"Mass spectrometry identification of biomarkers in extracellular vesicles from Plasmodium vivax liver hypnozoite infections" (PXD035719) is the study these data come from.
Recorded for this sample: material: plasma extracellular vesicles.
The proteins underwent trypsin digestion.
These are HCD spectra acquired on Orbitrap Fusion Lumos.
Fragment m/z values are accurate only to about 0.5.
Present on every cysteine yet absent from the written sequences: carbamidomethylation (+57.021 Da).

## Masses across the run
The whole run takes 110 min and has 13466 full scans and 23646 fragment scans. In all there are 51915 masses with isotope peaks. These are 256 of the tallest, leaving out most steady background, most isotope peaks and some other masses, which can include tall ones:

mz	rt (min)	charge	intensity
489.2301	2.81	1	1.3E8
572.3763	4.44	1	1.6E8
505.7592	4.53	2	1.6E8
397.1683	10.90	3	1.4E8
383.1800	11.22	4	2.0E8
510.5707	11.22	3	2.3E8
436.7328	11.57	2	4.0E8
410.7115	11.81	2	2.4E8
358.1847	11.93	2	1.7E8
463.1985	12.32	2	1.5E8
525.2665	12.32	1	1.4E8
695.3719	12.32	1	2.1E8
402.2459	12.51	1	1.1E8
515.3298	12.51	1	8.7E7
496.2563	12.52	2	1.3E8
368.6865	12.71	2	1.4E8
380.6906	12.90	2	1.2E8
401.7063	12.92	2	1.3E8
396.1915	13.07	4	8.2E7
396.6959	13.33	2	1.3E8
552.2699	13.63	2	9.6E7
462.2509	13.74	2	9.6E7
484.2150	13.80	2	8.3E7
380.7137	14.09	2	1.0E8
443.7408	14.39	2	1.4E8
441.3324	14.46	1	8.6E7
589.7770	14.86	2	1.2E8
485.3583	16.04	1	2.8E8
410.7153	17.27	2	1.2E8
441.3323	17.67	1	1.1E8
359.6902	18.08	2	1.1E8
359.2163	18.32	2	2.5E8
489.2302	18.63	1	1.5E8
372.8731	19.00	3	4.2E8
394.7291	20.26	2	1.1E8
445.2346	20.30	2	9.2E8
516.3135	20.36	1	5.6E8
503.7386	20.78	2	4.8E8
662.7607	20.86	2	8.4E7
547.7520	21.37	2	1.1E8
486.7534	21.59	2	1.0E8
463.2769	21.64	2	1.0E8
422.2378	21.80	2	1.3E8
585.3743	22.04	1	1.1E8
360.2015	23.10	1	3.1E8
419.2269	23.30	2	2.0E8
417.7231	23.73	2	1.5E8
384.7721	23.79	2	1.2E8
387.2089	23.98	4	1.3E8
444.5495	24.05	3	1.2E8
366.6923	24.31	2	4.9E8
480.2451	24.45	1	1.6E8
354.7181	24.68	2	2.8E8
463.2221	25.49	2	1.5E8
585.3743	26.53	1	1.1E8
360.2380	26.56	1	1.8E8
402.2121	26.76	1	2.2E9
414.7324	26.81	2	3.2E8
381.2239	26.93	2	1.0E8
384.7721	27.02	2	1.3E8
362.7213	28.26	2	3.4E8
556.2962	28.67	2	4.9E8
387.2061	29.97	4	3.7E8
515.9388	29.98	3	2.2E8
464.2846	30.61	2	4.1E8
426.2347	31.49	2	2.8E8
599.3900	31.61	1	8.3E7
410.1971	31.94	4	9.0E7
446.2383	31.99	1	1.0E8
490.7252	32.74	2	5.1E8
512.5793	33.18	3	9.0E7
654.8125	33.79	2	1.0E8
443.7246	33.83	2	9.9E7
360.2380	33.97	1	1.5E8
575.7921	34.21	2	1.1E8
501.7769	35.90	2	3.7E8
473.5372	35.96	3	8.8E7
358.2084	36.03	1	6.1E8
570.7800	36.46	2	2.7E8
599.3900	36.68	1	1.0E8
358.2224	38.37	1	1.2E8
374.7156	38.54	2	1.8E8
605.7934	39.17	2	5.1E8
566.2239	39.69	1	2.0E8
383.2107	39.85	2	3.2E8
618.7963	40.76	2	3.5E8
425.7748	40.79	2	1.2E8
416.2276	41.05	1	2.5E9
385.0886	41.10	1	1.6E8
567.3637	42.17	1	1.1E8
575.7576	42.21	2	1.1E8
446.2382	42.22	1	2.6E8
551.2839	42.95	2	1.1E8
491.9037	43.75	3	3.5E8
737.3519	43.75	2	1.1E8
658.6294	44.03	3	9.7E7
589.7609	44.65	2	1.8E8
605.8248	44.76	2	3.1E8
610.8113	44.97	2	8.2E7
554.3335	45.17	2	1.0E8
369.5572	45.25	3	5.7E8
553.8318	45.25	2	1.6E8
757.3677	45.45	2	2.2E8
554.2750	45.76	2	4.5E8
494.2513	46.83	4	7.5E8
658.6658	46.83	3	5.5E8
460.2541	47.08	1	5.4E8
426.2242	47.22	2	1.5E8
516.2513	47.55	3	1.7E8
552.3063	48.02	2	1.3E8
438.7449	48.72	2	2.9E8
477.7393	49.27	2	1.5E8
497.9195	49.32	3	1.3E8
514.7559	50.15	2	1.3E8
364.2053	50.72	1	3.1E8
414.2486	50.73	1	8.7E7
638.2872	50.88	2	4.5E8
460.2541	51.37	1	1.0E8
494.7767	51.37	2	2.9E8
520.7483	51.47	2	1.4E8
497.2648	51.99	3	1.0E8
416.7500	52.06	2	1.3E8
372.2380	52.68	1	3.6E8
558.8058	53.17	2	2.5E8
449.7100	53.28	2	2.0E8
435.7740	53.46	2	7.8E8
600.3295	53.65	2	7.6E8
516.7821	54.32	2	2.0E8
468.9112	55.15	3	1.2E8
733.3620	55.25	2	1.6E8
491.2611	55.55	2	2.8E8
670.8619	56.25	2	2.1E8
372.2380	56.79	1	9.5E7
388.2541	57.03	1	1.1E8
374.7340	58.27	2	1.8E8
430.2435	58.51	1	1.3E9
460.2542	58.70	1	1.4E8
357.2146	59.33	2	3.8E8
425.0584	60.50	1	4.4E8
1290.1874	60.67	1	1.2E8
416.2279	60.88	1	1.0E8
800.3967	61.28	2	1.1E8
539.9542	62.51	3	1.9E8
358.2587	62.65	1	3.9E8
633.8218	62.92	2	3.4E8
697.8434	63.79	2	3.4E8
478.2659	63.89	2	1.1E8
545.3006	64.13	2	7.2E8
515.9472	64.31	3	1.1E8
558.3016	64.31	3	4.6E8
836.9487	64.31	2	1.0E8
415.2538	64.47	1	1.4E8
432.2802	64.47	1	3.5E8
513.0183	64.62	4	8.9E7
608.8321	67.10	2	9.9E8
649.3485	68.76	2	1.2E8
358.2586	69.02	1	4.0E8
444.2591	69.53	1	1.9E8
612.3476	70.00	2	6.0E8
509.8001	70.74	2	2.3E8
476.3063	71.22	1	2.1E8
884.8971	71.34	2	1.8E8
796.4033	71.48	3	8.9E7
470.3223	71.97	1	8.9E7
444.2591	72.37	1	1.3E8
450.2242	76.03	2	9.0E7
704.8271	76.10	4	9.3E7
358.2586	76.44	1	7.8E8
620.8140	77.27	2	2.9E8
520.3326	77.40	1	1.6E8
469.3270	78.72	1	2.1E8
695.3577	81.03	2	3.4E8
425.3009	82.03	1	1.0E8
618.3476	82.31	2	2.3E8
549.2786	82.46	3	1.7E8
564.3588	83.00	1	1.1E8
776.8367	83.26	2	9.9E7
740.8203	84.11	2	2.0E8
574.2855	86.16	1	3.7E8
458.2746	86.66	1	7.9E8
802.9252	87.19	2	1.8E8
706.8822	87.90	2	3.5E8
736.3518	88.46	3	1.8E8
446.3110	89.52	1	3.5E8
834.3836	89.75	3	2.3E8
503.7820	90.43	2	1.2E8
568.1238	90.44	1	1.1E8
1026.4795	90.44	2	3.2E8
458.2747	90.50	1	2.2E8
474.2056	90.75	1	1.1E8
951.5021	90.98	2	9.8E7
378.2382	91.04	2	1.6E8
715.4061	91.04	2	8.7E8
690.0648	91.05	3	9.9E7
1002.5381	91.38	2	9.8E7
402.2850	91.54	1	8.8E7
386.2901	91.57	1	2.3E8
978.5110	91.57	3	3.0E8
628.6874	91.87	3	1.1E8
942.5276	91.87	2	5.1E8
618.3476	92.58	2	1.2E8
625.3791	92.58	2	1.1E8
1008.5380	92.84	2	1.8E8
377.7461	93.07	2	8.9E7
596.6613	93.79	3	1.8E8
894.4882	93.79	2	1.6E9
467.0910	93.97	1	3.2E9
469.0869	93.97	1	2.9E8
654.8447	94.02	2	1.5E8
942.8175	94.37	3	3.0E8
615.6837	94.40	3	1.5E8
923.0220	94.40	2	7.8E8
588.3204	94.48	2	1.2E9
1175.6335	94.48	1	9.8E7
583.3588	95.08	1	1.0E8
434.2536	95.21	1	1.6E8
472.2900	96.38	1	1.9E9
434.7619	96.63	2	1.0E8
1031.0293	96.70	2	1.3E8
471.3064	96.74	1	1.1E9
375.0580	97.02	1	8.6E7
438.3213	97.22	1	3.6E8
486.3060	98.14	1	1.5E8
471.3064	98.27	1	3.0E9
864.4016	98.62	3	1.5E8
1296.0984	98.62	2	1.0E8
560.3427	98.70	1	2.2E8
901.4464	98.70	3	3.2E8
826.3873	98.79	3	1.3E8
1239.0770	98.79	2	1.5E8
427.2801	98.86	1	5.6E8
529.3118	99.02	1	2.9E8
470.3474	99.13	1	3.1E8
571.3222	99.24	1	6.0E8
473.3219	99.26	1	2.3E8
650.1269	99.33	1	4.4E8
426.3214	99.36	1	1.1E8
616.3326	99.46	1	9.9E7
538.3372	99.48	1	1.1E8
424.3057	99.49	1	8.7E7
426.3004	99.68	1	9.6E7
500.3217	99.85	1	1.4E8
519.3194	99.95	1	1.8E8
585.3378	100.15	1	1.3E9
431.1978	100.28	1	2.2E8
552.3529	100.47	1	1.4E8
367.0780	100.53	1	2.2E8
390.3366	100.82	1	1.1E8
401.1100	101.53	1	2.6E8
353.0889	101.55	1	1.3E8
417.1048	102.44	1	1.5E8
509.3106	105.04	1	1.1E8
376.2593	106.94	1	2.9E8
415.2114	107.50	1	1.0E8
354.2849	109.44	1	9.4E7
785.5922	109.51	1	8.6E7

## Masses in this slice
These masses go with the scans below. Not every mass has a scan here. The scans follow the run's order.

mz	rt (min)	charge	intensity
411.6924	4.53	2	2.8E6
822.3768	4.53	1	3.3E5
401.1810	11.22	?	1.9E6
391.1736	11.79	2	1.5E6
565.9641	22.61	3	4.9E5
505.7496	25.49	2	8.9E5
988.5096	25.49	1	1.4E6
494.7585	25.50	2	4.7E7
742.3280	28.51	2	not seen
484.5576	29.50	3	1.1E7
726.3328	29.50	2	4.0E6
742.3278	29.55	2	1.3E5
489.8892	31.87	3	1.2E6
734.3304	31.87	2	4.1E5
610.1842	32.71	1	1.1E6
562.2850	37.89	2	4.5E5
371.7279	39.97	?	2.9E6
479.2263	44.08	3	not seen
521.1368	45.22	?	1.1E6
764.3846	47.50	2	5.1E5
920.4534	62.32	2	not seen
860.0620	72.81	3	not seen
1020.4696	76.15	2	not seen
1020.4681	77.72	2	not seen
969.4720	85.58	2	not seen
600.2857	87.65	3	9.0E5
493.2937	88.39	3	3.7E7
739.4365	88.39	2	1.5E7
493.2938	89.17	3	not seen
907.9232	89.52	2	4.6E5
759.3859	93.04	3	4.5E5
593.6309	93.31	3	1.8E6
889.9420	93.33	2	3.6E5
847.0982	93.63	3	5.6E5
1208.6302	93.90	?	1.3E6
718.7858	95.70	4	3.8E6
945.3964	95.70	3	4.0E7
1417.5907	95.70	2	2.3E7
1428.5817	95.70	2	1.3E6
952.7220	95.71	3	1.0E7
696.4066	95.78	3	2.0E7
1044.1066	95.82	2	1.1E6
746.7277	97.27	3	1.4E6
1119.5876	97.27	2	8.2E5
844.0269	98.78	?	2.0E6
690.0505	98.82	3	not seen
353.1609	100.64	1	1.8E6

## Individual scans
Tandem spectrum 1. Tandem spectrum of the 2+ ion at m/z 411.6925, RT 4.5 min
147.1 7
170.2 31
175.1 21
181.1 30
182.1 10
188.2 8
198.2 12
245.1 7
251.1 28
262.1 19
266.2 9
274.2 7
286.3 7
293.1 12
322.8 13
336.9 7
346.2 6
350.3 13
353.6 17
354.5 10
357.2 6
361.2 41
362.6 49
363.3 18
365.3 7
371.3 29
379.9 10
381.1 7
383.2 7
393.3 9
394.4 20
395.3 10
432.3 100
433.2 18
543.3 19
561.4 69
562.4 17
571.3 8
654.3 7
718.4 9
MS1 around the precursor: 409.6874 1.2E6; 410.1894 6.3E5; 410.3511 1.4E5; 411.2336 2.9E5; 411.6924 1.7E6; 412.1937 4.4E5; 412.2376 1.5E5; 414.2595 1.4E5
Assigned peaks:
y1 175.1
y2 274.2
y3 361.2
y4 432.3
y5 561.4
b2 262.1
y5-H2O 543.3
b2-NH3 245.1
a3 363.3
y4 13C 433.2
y5 13C 562.4
Proposed peptides:
* NM(+15.99)EASVR | 0.99

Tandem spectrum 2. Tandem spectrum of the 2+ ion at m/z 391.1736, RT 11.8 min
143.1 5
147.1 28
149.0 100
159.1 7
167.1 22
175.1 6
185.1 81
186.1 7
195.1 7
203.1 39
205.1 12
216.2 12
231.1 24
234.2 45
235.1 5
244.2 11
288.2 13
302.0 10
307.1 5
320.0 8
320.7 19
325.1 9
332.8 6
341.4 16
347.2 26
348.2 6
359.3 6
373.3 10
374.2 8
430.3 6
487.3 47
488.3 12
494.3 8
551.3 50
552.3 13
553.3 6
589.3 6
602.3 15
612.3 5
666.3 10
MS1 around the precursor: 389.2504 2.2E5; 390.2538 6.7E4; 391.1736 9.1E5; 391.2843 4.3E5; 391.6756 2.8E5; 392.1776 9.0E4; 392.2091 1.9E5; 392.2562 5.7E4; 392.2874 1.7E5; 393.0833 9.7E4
Assigned peaks:
y1 147.1
y2 234.2
y3 347.2
y4 494.3
y5 551.3
y6 666.3
b2 231.1
b3 288.2
y2-H2O 216.2
a2 203.1
y5 13C 552.3
Proposed peptides:
* DDGM(+15.99)LSK | 0.99

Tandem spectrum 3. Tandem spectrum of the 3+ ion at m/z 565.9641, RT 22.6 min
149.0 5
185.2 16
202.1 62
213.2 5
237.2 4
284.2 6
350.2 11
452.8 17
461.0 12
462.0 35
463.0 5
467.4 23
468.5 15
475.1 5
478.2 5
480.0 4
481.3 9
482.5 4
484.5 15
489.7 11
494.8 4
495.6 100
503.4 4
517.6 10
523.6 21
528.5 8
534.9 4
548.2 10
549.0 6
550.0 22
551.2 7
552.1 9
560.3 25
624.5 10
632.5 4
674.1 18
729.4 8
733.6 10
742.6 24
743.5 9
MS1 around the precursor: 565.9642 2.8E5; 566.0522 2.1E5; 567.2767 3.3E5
Assigned peaks:
y4 503.4
y5 632.5
y6 733.6
y8^2 484.5
y10^2 624.5
y11^2 674.1
y12^2 742.6
y12^3 495.6
y13^3 528.5
b2 213.2
b3 350.2
b6 729.4
b13^3 517.6
a2 185.2
p-H2O^3 560.3
Proposed peptides:
* LVHVEEPHTETVRK plus a sodium ion in place of a proton (+21.982 Da), site not determined | 0.90

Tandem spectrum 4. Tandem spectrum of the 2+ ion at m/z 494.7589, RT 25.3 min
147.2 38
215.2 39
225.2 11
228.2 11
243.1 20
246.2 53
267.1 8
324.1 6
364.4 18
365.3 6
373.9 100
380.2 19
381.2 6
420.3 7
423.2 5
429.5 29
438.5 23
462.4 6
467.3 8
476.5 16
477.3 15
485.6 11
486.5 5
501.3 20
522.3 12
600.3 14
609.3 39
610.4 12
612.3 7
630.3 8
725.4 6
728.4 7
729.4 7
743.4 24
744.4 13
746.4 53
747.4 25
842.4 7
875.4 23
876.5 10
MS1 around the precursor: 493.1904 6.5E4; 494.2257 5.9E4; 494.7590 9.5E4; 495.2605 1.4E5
Assigned peaks:
y1 147.2
y2 246.2
y4 522.3
y5 609.3
y6 746.4
y6^2 373.9
y7 875.4
y7^2 438.5
b2 243.1
b3 380.2
b4 467.3
b6 743.4
b7 842.4
y2-H2O 228.2
y6-H2O 728.4
y6-NH3 729.4
b2-H2O 225.2
b6-H2O 725.4
a2 215.2
p-H2O^2 485.6
b3 13C 381.2
y5 13C 610.4
b6 13C 744.4
y6 13C 747.4
y7 13C 876.5
Proposed peptides:
* IEHSFEVK | 0.99

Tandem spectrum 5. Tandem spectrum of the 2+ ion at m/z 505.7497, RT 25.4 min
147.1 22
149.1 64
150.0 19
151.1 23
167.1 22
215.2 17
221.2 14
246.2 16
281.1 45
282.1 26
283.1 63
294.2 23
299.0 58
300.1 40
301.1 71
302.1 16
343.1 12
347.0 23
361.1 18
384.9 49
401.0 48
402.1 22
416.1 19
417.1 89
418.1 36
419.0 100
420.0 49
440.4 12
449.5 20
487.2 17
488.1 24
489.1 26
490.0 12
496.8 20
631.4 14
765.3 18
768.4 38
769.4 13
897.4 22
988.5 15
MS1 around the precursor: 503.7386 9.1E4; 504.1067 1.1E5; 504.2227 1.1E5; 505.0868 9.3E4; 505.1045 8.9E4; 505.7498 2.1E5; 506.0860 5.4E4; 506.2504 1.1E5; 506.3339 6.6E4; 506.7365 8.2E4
Compared with scan 4, this peptide measures about 21.98 Da heavier. Shared peaks include that scan's y1 and y2. Shifted by that mass, divided by the ion's charge: that scan's b6 to 765.3, y5 to 631.4, y6 to 768.4, y6^2 to 384.9, y7 to 897.4.
Assigned peaks:
y1 147.1
y2 246.2
y5 631.4
y6 768.4
y6^2 384.9
y7 897.4
y7^2 449.5
b6 765.3
y7-H2O^2 440.4
a2 215.2
p-H2O^2 496.8
y6 13C 769.4
Proposed peptides:
* IEHSFEVK and a sodium ion in place of a proton (+21.982 Da), position not fixed by the fragments | 0.90

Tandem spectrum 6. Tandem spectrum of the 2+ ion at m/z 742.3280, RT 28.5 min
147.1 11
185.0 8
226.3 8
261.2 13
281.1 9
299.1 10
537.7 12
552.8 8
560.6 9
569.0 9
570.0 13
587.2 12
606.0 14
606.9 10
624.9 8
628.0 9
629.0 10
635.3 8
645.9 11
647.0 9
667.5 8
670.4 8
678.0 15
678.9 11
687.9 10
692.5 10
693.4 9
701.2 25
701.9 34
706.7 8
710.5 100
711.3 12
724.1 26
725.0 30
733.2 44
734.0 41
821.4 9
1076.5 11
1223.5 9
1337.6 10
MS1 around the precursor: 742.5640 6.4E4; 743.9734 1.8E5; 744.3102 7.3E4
Assigned peaks:
y1 147.1
y2 261.2
y6 821.4
y8^2 570.0
y10^2 678.0
b8 1076.5
b9 1223.5
b10 1337.6
a5 635.3
p-H2O^2 733.2
Proposed peptides:
* ETDW(+31.99)VRQEM(+15.99)NK | 0.85
* none of these | 0.15

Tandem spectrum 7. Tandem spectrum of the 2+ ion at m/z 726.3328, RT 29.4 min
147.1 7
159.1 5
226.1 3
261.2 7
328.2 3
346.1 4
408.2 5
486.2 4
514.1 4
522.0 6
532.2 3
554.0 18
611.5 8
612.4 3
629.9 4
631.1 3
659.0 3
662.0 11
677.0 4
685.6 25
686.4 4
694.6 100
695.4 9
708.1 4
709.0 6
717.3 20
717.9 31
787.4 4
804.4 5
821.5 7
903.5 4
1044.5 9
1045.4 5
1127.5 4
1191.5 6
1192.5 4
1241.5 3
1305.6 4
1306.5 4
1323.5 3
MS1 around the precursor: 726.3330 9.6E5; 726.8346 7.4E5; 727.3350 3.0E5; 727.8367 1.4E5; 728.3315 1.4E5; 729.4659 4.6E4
Compared with scan 6, this peptide measures about 31.99 Da lighter. The peaks in common include that scan's y1, y2 and y6. Shifted by that mass, divided by the ion's charge: scan 6's b8 to 1044.5, b9 to 1191.5, y8^2 to 554.0, y10^2 to 662.0.
Assigned peaks:
y1 147.1
y2 261.2
y3 408.2
y6 821.5
y8^2 554.0
y9^2 611.5
y10^2 662.0
b3 346.1
b4 532.2
b6 787.4
b8 1044.5
b9 1191.5
y6-NH3 804.4
y7-NH3 903.5
b3-H2O 328.2
b4-H2O 514.1
p-H2O^2 717.3
imm. W 159.1
b8 13C 1045.4
b9 13C 1192.5
Proposed peptides:
* ETDWVRQEM(+15.99)NK | 0.99

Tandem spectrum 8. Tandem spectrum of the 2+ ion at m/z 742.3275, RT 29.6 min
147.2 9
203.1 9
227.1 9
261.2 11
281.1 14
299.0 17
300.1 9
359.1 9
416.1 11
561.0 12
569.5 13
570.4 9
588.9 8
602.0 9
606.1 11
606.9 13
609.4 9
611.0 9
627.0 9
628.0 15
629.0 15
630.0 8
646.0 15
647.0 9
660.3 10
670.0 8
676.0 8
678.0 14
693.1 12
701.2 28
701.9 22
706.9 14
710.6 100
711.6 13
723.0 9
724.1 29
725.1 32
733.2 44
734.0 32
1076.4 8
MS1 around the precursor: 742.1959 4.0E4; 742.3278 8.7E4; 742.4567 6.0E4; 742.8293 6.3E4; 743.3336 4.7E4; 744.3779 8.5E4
The same precursor as scan 6. Recurring here: that scan's b8, y1, y2 and y10^2.
Assigned peaks:
y1 147.2
y2 261.2
y10^2 678.0
b8 1076.4
a2 203.1
p-H2O^2 733.2
Proposed peptides:
* ETDW(+31.99)VRQEM(+15.99)NK | 0.85
* none of these | 0.15

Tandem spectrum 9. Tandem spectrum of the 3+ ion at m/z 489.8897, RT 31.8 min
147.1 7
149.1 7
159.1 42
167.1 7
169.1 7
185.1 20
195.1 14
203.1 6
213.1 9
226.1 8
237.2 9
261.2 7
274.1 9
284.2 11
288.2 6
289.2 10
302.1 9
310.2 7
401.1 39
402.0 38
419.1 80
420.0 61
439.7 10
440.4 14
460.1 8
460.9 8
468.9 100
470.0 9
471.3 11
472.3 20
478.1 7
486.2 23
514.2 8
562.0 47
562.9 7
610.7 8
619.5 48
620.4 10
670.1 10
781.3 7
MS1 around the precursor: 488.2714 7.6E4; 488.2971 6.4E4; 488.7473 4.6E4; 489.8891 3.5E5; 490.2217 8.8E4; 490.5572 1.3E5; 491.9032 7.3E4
Against scan 8, this peptide measures about 15.99 Da lighter. Recurring here: scan 8's y1 and y2. Shifted by that mass, divided by the ion's charge: scan 8's y10^2 to 670.1.
Assigned peaks:
y1 147.1
y2 261.2
y6^2 419.1
y7^2 468.9
y8^2 562.0
y9^2 619.5
y10^2 670.1
a2 203.1
imm. W 159.1
Proposed peptides:
* ETDWVRQEM(+31.99)NK | 0.85
* none of these | 0.15

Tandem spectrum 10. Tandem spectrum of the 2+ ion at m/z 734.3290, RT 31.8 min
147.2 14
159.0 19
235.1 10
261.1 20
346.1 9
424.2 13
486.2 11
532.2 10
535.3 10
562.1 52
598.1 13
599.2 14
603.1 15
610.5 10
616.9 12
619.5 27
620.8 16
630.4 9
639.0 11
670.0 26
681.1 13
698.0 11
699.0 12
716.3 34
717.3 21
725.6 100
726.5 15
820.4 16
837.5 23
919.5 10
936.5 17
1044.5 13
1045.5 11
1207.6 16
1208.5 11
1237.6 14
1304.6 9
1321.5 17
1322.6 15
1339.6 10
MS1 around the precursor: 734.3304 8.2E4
Same neutral mass as scan 9, in a different charge state and at about the same time. Shared peaks include that scan's y1, y2, y8^2, y9^2 and y10^2.
Assigned peaks:
y1 147.2
y2 261.1
y3 424.2
y6 837.5
y7 936.5
y8^2 562.1
y9 1237.6
y9^2 619.5
y10^2 670.0
b3 346.1
b4 532.2
b8 1044.5
b9 1207.6
b10 1321.5
y4-H2O 535.3
y6-NH3 820.4
y7-NH3 919.5
b10-NH3 1304.6
p-H2O^2 725.6
imm. W 159.0
b8 13C 1045.5
b9 13C 1208.5
b10 13C 1322.6
Proposed peptides:
* ETDWVRQEM(+31.99)NK | 0.90

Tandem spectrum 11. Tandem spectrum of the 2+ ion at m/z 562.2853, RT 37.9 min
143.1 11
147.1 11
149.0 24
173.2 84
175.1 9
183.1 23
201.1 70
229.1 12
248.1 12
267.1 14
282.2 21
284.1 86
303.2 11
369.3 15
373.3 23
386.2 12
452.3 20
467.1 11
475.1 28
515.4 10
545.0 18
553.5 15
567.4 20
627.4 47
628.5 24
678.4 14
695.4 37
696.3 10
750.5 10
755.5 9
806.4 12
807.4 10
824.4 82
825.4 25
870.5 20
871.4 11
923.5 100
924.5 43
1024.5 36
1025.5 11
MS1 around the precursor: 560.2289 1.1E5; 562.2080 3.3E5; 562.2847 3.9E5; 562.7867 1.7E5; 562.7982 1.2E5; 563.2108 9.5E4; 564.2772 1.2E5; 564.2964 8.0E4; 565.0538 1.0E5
Assigned peaks:
y1 147.1
y2 248.1
y4 452.3
y5 567.4
y5^2 284.1
y6 695.4
y7 824.4
y8 923.5
y9 1024.5
b2 201.1
y6-NH3 678.4
y7-H2O 806.4
b2-H2O 183.1
b3-H2O 282.2
a2 173.2
p-H2O^2 553.5
y6 13C 696.3
y7 13C 825.4
y8 13C 924.5
y9 13C 1025.5
Proposed peptides:
* VTVEQDGFTK | 0.99

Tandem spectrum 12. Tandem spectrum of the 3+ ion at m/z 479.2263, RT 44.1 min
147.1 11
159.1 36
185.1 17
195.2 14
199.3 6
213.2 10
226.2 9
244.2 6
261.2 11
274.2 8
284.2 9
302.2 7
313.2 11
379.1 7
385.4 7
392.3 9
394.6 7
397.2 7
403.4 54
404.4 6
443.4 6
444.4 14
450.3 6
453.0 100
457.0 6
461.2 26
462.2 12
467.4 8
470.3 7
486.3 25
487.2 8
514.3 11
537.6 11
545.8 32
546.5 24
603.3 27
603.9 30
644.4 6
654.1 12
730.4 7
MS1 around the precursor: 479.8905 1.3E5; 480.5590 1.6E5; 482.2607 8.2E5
Relative to scan 7, the neutral mass is about 15.99 Da lighter. The peaks in common include scan 7's y1 and y2. Shifted by that mass, divided by the ion's charge: scan 7's y3 to 392.3, y8^2 to 545.8, y9^2 to 603.3, y10^2 to 654.1.
Assigned peaks:
y1 147.1
y2 261.2
y3 392.3
y6^2 403.4
y7^2 453.0
y8^2 545.8
y9^2 603.3
y10^2 654.1
y2-NH3 244.2
b2-H2O 213.2
b6-H2O^2 385.4
imm. W 159.1
Proposed peptides:
* ETDWVRQEMNK | 0.99

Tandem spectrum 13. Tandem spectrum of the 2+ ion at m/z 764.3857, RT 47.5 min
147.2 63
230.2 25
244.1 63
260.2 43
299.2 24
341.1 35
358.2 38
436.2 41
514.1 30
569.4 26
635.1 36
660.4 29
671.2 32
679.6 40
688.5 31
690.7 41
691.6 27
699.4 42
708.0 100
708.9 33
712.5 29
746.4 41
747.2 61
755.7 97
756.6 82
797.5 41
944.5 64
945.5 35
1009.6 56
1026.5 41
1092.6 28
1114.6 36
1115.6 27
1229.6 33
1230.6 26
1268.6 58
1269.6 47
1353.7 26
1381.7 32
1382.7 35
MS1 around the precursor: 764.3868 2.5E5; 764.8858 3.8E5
Assigned peaks:
y1 147.2
y2 260.2
y11 1092.6
y12 1229.6
y13^2 679.6
y14^2 708.0
b3 299.2
b4 436.2
b13 1268.6
b14 1381.7
a14 1353.7
p-H2O^2 755.7
y12 13C 1230.6
b13 13C 1269.6
b14 13C 1382.7
Proposed peptides:
* IGQDGISTSATTNLK with a sodium ion in place of a proton (+21.982 Da); the site is not settled | 0.40
* none of these | 0.60

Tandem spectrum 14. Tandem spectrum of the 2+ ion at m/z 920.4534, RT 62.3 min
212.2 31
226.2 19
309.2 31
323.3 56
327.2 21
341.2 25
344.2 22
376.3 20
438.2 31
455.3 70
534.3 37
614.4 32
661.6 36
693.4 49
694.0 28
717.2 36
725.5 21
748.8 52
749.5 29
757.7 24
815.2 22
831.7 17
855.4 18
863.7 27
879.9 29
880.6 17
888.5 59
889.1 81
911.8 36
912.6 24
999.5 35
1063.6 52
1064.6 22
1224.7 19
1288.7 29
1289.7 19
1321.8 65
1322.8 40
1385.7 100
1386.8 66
Assigned peaks:
y3 376.3
y5 534.3
y10 1063.6
y12 1288.7
y13 1385.7
y13^2 693.4
y14^2 757.7
y15^2 815.2
y16^2 863.7
b2 212.2
b3 327.2
b4 455.3
b3-H2O 309.2
b4-NH3 438.2
a7 749.5
p-H2O^2 911.8
y10 13C 1064.6
y12 13C 1289.7
y13 13C 1386.8
Proposed peptides:
* NPDQPPKPGM(+15.99)IDSATQK | 0.60
* NPDQPPKP(+15.99)GMIDSATQK | 0.35

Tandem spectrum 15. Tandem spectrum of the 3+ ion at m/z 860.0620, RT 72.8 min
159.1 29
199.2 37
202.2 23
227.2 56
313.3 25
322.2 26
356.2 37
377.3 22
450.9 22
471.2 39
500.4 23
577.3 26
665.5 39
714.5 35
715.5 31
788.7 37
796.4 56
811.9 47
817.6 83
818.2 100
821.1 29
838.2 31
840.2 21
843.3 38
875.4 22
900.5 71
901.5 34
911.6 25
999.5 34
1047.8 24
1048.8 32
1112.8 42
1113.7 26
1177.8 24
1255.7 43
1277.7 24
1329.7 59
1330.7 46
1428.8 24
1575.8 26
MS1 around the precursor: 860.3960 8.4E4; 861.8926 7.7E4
Assigned peaks:
y3 377.3
y5 577.3
y6 714.5
y7 843.3
y8 900.5
y8^2 450.9
y9 999.5
y9^2 500.4
y12 1329.7
y12^2 665.5
y13 1428.8
y14 1575.8
y14^2 788.7
y15^2 838.2
y16^2 911.6
y19^2 1047.8
y20^2 1112.8
y22^3 817.6
b16^2 840.2
y8 13C 901.5
y12 13C 1330.7
Proposed peptides:
* GAPEEDSAM(+15.99)VFVSNEVGEHSITTR | 0.99

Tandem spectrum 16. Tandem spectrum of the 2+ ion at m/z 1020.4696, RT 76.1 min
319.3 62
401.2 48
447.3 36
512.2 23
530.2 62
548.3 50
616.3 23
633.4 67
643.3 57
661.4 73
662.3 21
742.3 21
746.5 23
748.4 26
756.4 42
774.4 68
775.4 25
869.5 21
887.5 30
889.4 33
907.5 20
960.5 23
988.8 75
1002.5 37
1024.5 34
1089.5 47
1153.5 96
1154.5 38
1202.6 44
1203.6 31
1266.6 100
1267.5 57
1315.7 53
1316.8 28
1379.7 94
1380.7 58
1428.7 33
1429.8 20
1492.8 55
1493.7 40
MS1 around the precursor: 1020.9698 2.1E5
Assigned peaks:
y3 319.3
y4 447.3
y5 633.4
y6 748.4
y8 1024.5
y9 1153.5
y10 1266.6
y11 1379.7
y12 1492.8
b5 548.3
b6 661.4
b7 774.4
b8 887.5
y5-NH3 616.3
b4-H2O 401.2
b5-H2O 530.2
b6-H2O 643.3
b7-H2O 756.4
b8-H2O 869.5
a7 746.5
b6 13C 662.3
b7 13C 775.4
y9 13C 1154.5
y10 13C 1267.5
y11 13C 1380.7
y12 13C 1493.7
Proposed peptides:
* M(+31.99)GPTELLIEM(+15.99)EDWKGDK | 0.85
* none of these | 0.15

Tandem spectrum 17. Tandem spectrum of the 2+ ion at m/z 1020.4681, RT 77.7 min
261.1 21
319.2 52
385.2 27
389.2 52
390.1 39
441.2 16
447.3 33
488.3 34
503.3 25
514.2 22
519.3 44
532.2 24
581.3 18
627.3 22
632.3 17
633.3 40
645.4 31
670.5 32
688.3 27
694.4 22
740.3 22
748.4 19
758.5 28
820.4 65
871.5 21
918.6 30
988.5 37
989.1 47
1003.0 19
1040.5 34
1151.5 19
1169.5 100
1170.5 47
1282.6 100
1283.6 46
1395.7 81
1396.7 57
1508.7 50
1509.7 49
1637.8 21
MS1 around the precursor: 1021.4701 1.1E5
The same precursor as scan 16, but 2 min later. A modification may sit on another residue here, which would move the fragments between the two sites. The peaks in common include that scan's y3, y4, y5 and y6.
Assigned peaks:
y3 319.2
y4 447.3
y5 633.3
y6 748.4
y8 1040.5
y9 1169.5
y10 1282.6
y11 1395.7
y12 1508.7
y13 1637.8
y15^2 918.6
b5 532.2
b6 645.4
b7 758.5
b8 871.5
y9-H2O 1151.5
b4-H2O 385.2
b5-H2O 514.2
b6-H2O 627.3
b7-H2O 740.3
y9 13C 1170.5
y10 13C 1283.6
y11 13C 1396.7
y12 13C 1509.7
Proposed peptides:
* M(+15.99)GPTELLIEM(+31.99)EDWKGDK | 0.80
* none of these | 0.20

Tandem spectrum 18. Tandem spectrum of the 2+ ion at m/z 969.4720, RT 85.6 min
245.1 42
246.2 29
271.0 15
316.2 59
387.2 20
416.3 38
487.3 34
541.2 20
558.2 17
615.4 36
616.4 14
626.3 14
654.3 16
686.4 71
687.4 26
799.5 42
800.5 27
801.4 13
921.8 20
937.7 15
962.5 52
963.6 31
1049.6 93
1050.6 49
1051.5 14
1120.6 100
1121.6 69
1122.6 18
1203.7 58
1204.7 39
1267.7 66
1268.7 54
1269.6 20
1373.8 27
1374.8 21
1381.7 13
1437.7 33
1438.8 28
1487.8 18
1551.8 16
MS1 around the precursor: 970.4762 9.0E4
Assigned peaks:
y2 246.2
y4 416.3
y5 487.3
y6 615.4
y7 686.4
y8 799.5
y9 962.5
y10 1049.6
y11 1120.6
y12 1267.7
y14 1437.7
y15 1551.8
b2 245.1
b3 316.2
b4 387.2
b6 558.2
b6-NH3 541.2
b7-NH3 654.3
y6 13C 616.4
y7 13C 687.4
y8 13C 800.5
y9 13C 963.6
y10 13C 1050.6
y11 13C 1121.6
y12 13C 1268.7
y14 13C 1438.8
Proposed peptides:
* DEAANGLM(+15.99)ASYLAQAGLAR | 0.99

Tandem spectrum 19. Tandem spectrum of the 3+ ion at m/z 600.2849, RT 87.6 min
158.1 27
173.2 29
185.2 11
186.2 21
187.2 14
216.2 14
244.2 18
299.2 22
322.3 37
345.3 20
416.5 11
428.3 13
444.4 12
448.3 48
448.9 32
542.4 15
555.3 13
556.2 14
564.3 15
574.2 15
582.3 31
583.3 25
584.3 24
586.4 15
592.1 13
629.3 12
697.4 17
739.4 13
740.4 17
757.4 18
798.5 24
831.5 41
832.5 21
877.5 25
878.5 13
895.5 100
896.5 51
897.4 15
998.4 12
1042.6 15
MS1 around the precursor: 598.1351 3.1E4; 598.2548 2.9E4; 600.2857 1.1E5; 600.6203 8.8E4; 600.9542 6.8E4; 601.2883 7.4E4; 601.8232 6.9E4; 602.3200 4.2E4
Assigned peaks:
y2 322.3
y4 584.3
y5 697.4
y6 798.5
y7 895.5
y7^2 448.3
y8 1042.6
b2 186.2
b3 299.2
b4 428.3
b5 542.4
b7 757.4
y7-H2O 877.5
b7-NH3 740.4
a2 or y1-NH3 158.1
b6 or y10^2 629.3
b13^2 or b7-H2O 739.4
y7-H2O 13C 878.5
y7 13C 896.5
Proposed peptides:
* NALENSQFPTIM(+15.99)DFR | 0.99

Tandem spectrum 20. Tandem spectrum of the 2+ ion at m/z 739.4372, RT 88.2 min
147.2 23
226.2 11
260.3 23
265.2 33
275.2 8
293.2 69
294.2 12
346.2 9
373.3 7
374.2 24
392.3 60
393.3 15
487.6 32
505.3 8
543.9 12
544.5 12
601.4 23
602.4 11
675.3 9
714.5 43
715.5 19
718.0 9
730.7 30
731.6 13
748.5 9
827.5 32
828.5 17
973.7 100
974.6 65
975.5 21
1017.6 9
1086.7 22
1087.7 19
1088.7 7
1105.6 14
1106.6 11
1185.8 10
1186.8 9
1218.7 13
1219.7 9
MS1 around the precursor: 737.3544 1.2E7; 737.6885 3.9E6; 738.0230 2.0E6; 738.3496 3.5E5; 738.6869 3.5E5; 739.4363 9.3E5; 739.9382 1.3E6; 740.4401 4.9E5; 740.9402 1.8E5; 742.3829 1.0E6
Assigned peaks:
y1 147.2
y2 260.3
y3 373.3
y5 601.4
y6 748.5
y8 973.7
y8^2 487.6
y9 1086.7
y9^2 543.9
y10 1185.8
y11^2 675.3
b2 293.2
b3 392.3
b4 505.3
b9 1105.6
b10 1218.7
b2-H2O 275.2
b3-H2O 374.2
a2 265.2
p-H2O^2 730.7
b3 13C 393.3
y8 13C 974.6
b9 13C 1106.6
y10 13C 1186.8
b10 13C 1219.7
Proposed peptides:
* EYVLPKFEVIIK | 0.99

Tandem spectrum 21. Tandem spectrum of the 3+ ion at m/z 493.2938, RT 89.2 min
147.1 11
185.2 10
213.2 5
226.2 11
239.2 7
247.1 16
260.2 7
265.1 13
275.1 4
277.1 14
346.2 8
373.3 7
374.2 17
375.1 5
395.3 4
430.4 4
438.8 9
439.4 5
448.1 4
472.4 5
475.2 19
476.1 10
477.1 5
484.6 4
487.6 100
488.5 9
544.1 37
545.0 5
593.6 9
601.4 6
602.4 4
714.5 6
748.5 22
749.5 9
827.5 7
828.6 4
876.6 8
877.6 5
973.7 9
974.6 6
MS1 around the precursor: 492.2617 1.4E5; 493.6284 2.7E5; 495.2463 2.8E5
Same neutral mass as scan 20, in a different charge state. Recurring here: scan 20's y1, y2, y3, y5, y6, y8 and y9^2.
Assigned peaks:
y1 147.1
y2 260.2
y3 373.3
y4 472.4
y5 601.4
y6 748.5
y7 876.6
y7^2 438.8
y8 973.7
y9^2 544.1
y10^2 593.6
b5 602.4
b2-H2O 275.1
b3-H2O 374.2
a2 265.1
b3-H2O 13C 375.1
y6 13C 749.5
y8 13C 974.6
Proposed peptides:
* EYVLPKFEVIIK | 0.99

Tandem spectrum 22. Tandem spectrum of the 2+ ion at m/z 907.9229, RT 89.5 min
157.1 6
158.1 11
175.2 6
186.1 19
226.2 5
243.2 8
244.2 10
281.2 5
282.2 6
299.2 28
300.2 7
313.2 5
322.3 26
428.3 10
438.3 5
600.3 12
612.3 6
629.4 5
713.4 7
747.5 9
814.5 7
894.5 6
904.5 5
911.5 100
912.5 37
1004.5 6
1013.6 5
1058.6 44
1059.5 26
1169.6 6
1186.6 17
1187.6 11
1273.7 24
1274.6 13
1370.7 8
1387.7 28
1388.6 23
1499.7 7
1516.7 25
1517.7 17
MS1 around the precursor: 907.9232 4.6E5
Against scan 19, this peptide measures about 16.00 Da heavier. Recurring here: scan 19's b2, b3, b4 and y2. Moved by the same mass: scan 19's y4 to 600.3, y5 to 713.4, y6 to 814.5, y7 to 911.5, y8 to 1058.6.
Assigned peaks:
y1 175.2
y2 322.3
y4 600.3
y5 713.4
y6 814.5
y7 911.5
y8 1058.6
y9 1186.6
y10 1273.7
y11 1387.7
y12 1516.7
b2 186.1
b3 299.2
b4 428.3
b6 629.4
b8 904.5
y1-H2O 157.1
y7-NH3 894.5
y9-NH3 1169.6
y11-NH3 1370.7
y12-NH3 1499.7
b3-H2O 281.2
b3-NH3 282.2
b6-NH3 612.3
a2 or y1-NH3 158.1
y7 13C 912.5
y8 13C 1059.5
y9 13C 1187.6
y10 13C 1274.6
y11 13C 1388.6
y12 13C 1517.7
Proposed peptides:
* NALENSQFPTIM(+31.99)DFR | 0.90

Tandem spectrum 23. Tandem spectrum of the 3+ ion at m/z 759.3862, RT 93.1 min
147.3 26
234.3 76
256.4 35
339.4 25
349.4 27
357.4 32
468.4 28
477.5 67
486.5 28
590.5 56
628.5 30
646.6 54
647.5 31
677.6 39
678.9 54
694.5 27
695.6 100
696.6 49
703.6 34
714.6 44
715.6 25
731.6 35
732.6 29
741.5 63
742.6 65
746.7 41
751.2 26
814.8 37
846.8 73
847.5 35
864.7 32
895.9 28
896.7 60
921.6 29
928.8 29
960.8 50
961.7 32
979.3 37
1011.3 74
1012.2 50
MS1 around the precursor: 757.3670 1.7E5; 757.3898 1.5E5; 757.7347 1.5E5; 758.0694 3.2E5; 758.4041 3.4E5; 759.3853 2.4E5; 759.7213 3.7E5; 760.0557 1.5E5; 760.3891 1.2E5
Assigned peaks: no assignments
Proposed peptides: unknown

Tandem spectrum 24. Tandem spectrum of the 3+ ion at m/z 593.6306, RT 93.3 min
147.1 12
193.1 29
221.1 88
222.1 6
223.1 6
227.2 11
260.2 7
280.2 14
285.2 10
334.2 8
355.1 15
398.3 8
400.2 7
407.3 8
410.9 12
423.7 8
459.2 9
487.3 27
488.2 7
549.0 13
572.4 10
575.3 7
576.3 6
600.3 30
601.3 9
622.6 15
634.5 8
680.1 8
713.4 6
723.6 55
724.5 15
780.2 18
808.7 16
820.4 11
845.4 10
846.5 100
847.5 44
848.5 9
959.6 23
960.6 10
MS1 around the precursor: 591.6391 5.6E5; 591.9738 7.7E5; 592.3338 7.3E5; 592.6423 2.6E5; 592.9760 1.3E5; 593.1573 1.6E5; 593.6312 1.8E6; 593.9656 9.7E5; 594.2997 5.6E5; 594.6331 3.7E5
Assigned peaks:
y1 147.1
y2 260.2
y3 407.3
y5 634.5
y7 846.5
y7^2 423.7
y8 959.6
y9^2 549.0
y10^2 622.6
y11^2 680.1
y12^2 723.6
y13^2 780.2
y14^2 808.7
b2 221.1
b3 334.2
b7 820.4
b7^2 410.9
a2 193.1
y7 13C 847.5
y8 13C 960.6
Proposed peptides:
* M(+31.99)GLSDFHIPDNLFLK | 0.90

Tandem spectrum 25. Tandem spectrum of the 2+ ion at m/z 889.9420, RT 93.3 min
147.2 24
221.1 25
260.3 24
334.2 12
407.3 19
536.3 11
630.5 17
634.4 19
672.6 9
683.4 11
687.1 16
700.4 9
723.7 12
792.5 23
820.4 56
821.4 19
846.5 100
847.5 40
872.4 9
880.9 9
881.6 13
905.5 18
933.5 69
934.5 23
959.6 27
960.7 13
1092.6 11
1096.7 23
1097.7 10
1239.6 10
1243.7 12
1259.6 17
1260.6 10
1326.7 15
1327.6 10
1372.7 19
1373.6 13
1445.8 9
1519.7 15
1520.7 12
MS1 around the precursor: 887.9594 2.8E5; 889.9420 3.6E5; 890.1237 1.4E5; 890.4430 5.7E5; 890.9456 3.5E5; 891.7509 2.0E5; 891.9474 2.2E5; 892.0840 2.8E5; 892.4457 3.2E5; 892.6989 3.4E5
The same neutral mass as scan 24, in a different charge state and at about the same time. The peaks in common include scan 24's b7, y1, y2, y3, y5, y7, y8 and y12^2.
Assigned peaks:
y1 147.2
y2 260.3
y3 407.3
y5 634.4
y7 846.5
y8 959.6
y9 1096.7
y10 1243.7
y12 1445.8
y12^2 723.7
b2 221.1
b3 334.2
b5 536.3
b6 683.4
b7 820.4
b8 933.5
b11 1259.6
b11^2 630.5
b12 1372.7
b12^2 687.1
b13 1519.7
a8 905.5
p-H2O^2 880.9
b7 13C 821.4
y7 13C 847.5
b8 13C 934.5
y8 13C 960.7
y9 13C 1097.7
b11 13C 1260.6
b12 13C 1373.6
b13 13C 1520.7
Proposed peptides:
* M(+31.99)GLSDFHIPDNLFLK | 0.85
* none of these | 0.15

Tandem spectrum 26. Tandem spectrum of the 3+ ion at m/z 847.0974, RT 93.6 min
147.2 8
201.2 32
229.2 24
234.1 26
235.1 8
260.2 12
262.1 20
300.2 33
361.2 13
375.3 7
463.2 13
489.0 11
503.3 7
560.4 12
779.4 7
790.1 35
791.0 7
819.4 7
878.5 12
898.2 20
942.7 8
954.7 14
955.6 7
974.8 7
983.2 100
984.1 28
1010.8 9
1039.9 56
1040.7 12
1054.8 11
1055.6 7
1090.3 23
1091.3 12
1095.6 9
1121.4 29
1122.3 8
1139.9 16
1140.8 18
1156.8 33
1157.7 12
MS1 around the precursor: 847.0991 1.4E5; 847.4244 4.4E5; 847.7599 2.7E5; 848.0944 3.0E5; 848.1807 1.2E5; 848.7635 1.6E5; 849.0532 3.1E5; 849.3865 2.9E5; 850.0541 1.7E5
Assigned peaks:
y1 147.2
y2 260.2
y3 375.3
y4 503.3
y7 878.5
y16^2 942.7
y18^2 1054.8
y19^2 1090.3
y20^2 1139.9
b2 262.1
b3 361.2
b20^2 1140.8
a2 234.1
Proposed peptides:
* NFVASHIANILNSEELYVQDLK plus a sodium ion in place of a proton (+21.982 Da), site not determined | 0.90

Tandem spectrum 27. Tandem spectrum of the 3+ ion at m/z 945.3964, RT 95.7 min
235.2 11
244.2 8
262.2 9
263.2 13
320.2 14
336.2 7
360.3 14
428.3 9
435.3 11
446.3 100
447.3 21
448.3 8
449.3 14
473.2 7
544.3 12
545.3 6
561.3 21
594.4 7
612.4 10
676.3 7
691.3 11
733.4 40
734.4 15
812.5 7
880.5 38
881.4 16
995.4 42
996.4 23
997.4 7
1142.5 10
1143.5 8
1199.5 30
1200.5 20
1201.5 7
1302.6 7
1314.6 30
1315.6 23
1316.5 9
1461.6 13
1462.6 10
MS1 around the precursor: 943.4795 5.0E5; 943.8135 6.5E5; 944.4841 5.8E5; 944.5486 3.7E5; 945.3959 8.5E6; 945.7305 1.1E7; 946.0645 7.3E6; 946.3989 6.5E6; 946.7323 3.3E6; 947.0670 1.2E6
Assigned peaks:
y2 262.2
y4 446.3
y5 561.3
y6 676.3
y7 733.4
y8 880.5
y9 995.4
y10 1142.5
y11 1199.5
y12 1314.6
y13 1461.6
b4 449.3
b5 612.4
b13 1302.6
y2-H2O 244.2
y4-H2O 428.3
y5-NH3 544.3
b3-H2O 360.3
b7-H2O 812.5
y4 13C 447.3
y7 13C 734.4
y8 13C 881.4
y9 13C 996.4
y10 13C 1143.5
y11 13C 1200.5
y12 13C 1315.6
y13 13C 1462.6
Proposed peptides:
* LTYAYFAGGDAGDAFDGFDFGDDPSDK | 0.99

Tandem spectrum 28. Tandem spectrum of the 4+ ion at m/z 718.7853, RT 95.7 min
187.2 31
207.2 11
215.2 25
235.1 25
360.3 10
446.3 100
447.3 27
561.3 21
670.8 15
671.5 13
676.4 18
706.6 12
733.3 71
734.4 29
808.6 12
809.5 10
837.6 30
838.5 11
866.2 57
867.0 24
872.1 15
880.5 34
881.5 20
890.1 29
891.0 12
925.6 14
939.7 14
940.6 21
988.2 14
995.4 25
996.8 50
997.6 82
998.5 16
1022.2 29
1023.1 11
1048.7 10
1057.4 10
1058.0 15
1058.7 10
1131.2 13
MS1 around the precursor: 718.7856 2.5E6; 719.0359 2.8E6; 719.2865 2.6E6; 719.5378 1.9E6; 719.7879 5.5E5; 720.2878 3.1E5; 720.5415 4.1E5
Assigned peaks:
y4 446.3
y5 561.3
y6 676.4
y7 733.3
y8 880.5
y9 995.4
y16^2 872.1
y20^2 1022.2
y21^2 1057.4
y22^2 1131.2
b2 215.2
b16^2 837.6
b17^2 866.2
b18^2 939.7
b19^2 996.8
b3-H2O 360.3
a2 187.2
y4 13C 447.3
y7 13C 734.4
y8 13C 881.5
Proposed peptides:
* LTYAYFAGGDAGDAFDGFDFGDDPSDK with a calcium ion in place of two protons (+37.947 Da); the site is not settled | 0.40
* none of these | 0.60

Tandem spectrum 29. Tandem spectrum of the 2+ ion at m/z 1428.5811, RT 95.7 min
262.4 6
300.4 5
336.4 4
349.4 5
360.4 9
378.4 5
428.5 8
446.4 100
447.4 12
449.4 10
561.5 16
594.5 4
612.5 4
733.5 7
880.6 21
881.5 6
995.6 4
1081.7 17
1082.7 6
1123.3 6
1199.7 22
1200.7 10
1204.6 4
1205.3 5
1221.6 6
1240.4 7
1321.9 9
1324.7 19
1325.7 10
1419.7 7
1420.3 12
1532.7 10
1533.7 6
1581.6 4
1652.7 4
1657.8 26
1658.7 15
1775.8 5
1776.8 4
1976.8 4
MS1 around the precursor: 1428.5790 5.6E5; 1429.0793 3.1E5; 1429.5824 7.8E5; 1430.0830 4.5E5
Relative to scan 27, the neutral mass is about 21.98 Da heavier. Shared peaks include scan 27's b5, y2, y4, y5, y7, y8, y9 and y11. Shifted by that mass: scan 27's b13 to 1324.7.
Assigned peaks:
y2 262.4
y3 349.4
y4 446.4
y5 561.5
y7 733.5
y8 880.6
y9 995.6
y11 1199.7
y14 1532.7
y17 1775.8
y22^2 1123.3
y23^2 1204.6
y24^2 1240.4
y25^2 1321.9
b3 378.4
b4 449.4
b5 612.5
b10 1081.7
b13 1324.7
b16 1657.8
b19 1976.8
y4-H2O 428.5
b3-H2O 360.4
b5-H2O 594.5
p-H2O^2 1419.7
y4 13C 447.4
y8 13C 881.5
b10 13C 1082.7
y11 13C 1200.7
b13 13C 1325.7
y14 13C 1533.7
b16 13C 1658.7
y17 13C 1776.8
Proposed peptides:
* LTYAYFAGGDAGDAFDGFDFGDDPSDK with a sodium ion in place of a proton (+21.982 Da); the site is not settled | 0.90

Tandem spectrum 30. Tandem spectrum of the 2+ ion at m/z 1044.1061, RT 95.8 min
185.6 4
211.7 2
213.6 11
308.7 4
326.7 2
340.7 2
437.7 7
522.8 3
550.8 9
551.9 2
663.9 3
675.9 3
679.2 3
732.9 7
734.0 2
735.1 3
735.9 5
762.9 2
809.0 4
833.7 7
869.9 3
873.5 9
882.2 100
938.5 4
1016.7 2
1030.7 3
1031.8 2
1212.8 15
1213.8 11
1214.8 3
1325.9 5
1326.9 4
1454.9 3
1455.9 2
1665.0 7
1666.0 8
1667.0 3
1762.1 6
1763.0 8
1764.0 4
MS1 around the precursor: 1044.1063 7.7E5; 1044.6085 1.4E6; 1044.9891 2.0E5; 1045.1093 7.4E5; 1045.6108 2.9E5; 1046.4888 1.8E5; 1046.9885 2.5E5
Assigned peaks:
y9 1016.7
y11 1212.8
y12 1325.9
y13 1454.9
y15 1665.0
y16 1762.1
y17^2 938.5
b2 213.6
y11 13C 1213.8
y12 13C 1326.9
y13 13C 1455.9
y15 13C 1666.0
y16 13C 1763.0
Proposed peptides:
* LVLPPLELPVFHGPGNLFK | 0.90

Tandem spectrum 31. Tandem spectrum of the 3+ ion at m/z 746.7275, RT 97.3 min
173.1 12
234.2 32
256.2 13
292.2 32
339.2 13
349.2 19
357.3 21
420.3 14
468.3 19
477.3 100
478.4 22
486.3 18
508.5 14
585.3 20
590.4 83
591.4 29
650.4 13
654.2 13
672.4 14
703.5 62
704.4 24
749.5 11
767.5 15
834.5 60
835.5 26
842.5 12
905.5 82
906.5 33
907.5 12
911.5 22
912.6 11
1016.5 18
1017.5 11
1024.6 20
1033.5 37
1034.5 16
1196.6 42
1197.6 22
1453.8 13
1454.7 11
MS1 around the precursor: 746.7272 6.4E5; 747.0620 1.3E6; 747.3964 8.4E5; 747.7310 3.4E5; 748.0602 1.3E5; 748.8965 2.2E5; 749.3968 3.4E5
Assigned peaks:
y2 234.2
y3 349.2
y4 420.3
y5 477.3
y6 590.4
y7 703.5
y8 834.5
y9 905.5
y10 1033.5
y11 1196.6
y14 1453.8
b3 256.2
b4 357.3
b5 486.3
b6 585.3
b7 672.4
b9 842.5
y10-NH3 1016.5
b4-H2O 339.2
b5-H2O 468.3
b8-H2O 767.5
b10-H2O 911.5
b11-H2O 1024.6
y5 13C 478.4
y6 13C 591.4
y7 13C 704.4
y8 13C 835.5
y9 13C 906.5
b10-H2O 13C 912.6
y10-NH3 13C 1017.5
y10 13C 1034.5
y11 13C 1197.6
y14 13C 1454.7
Proposed peptides:
* AALTEVSLGSIYQAMILGADSK | 0.99

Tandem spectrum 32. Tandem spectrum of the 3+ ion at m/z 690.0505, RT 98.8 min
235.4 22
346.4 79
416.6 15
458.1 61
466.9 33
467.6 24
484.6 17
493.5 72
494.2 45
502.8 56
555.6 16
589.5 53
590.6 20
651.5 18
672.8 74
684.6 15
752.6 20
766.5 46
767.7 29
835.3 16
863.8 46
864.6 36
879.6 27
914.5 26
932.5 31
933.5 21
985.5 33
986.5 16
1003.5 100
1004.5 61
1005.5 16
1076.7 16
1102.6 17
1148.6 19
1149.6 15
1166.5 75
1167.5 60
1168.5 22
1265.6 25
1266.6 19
Assigned peaks:
y5 651.5
y6 766.5
y7 879.6
y17^2 985.5
b7 752.6
b10 1076.7
y6 13C 767.7
Proposed peptides:
* VPLLLSEPINIIDALEM(+31.99)R | 0.40
* none of these | 0.60

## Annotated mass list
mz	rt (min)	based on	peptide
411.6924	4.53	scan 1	NM(+15.99)EASVR
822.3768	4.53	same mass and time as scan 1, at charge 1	NM(+15.99)EASVR
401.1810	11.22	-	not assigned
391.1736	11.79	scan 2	DDGM(+15.99)LSK
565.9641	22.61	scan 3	LVHVEEPHTETVRK plus a sodium ion in place of a proton (+21.982 Da), site not determined
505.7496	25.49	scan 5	IEHSFEVK with a sodium ion in place of a proton (+21.982 Da); the site is not settled
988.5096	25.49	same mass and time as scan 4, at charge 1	IEHSFEVK
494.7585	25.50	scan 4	IEHSFEVK
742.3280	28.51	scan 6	ETDW(+31.99)VRQEM(+15.99)NK
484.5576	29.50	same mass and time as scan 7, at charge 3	ETDWVRQEM(+15.99)NK
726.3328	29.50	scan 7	ETDWVRQEM(+15.99)NK
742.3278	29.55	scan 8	ETDW(+31.99)VRQEM(+15.99)NK
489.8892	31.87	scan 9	ETDWVRQEM(+31.99)NK
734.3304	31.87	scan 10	ETDWVRQEM(+31.99)NK
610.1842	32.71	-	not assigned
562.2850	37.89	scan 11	VTVEQDGFTK
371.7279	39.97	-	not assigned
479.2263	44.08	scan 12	ETDWVRQEMNK
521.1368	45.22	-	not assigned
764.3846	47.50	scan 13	IGQDGISTSATTNLK, carrying a sodium ion in place of a proton (+21.982 Da) at an undetermined site (only a guess)
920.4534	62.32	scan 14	NPDQPPKPGM(+15.99)IDSATQK (site uncertain)
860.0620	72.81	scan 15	GAPEEDSAM(+15.99)VFVSNEVGEHSITTR
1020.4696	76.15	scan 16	M(+31.99)GPTELLIEM(+15.99)EDWKGDK
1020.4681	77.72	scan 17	M(+15.99)GPTELLIEM(+31.99)EDWKGDK (uncertain)
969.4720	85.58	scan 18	DEAANGLM(+15.99)ASYLAQAGLAR
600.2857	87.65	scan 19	NALENSQFPTIM(+15.99)DFR
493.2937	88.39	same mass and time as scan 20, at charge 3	EYVLPKFEVIIK
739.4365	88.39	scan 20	EYVLPKFEVIIK
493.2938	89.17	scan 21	EYVLPKFEVIIK
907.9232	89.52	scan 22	NALENSQFPTIM(+31.99)DFR
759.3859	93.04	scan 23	not assigned
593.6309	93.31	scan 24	M(+31.99)GLSDFHIPDNLFLK
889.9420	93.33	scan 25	M(+31.99)GLSDFHIPDNLFLK
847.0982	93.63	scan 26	NFVASHIANILNSEELYVQDLK and a sodium ion in place of a proton (+21.982 Da), position not fixed by the fragments
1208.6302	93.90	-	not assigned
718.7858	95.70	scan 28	LTYAYFAGGDAGDAFDGFDFGDDPSDK + a calcium ion in place of two protons (+37.947 Da) (site open) (only a guess)
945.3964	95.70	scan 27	LTYAYFAGGDAGDAFDGFDFGDDPSDK
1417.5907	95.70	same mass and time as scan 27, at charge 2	LTYAYFAGGDAGDAFDGFDFGDDPSDK
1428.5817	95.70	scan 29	LTYAYFAGGDAGDAFDGFDFGDDPSDK and a sodium ion in place of a proton (+21.982 Da), position not fixed by the fragments
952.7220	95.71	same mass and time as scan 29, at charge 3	LTYAYFAGGDAGDAFDGFDFGDDPSDK plus a sodium ion in place of a proton (+21.982 Da), site not determined
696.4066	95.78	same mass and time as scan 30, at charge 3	LVLPPLELPVFHGPGNLFK
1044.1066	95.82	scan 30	LVLPPLELPVFHGPGNLFK
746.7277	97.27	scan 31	AALTEVSLGSIYQAMILGADSK
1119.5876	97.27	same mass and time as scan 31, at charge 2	AALTEVSLGSIYQAMILGADSK
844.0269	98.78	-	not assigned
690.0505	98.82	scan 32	VPLLLSEPINIIDALEM(+31.99)R (only a guess)
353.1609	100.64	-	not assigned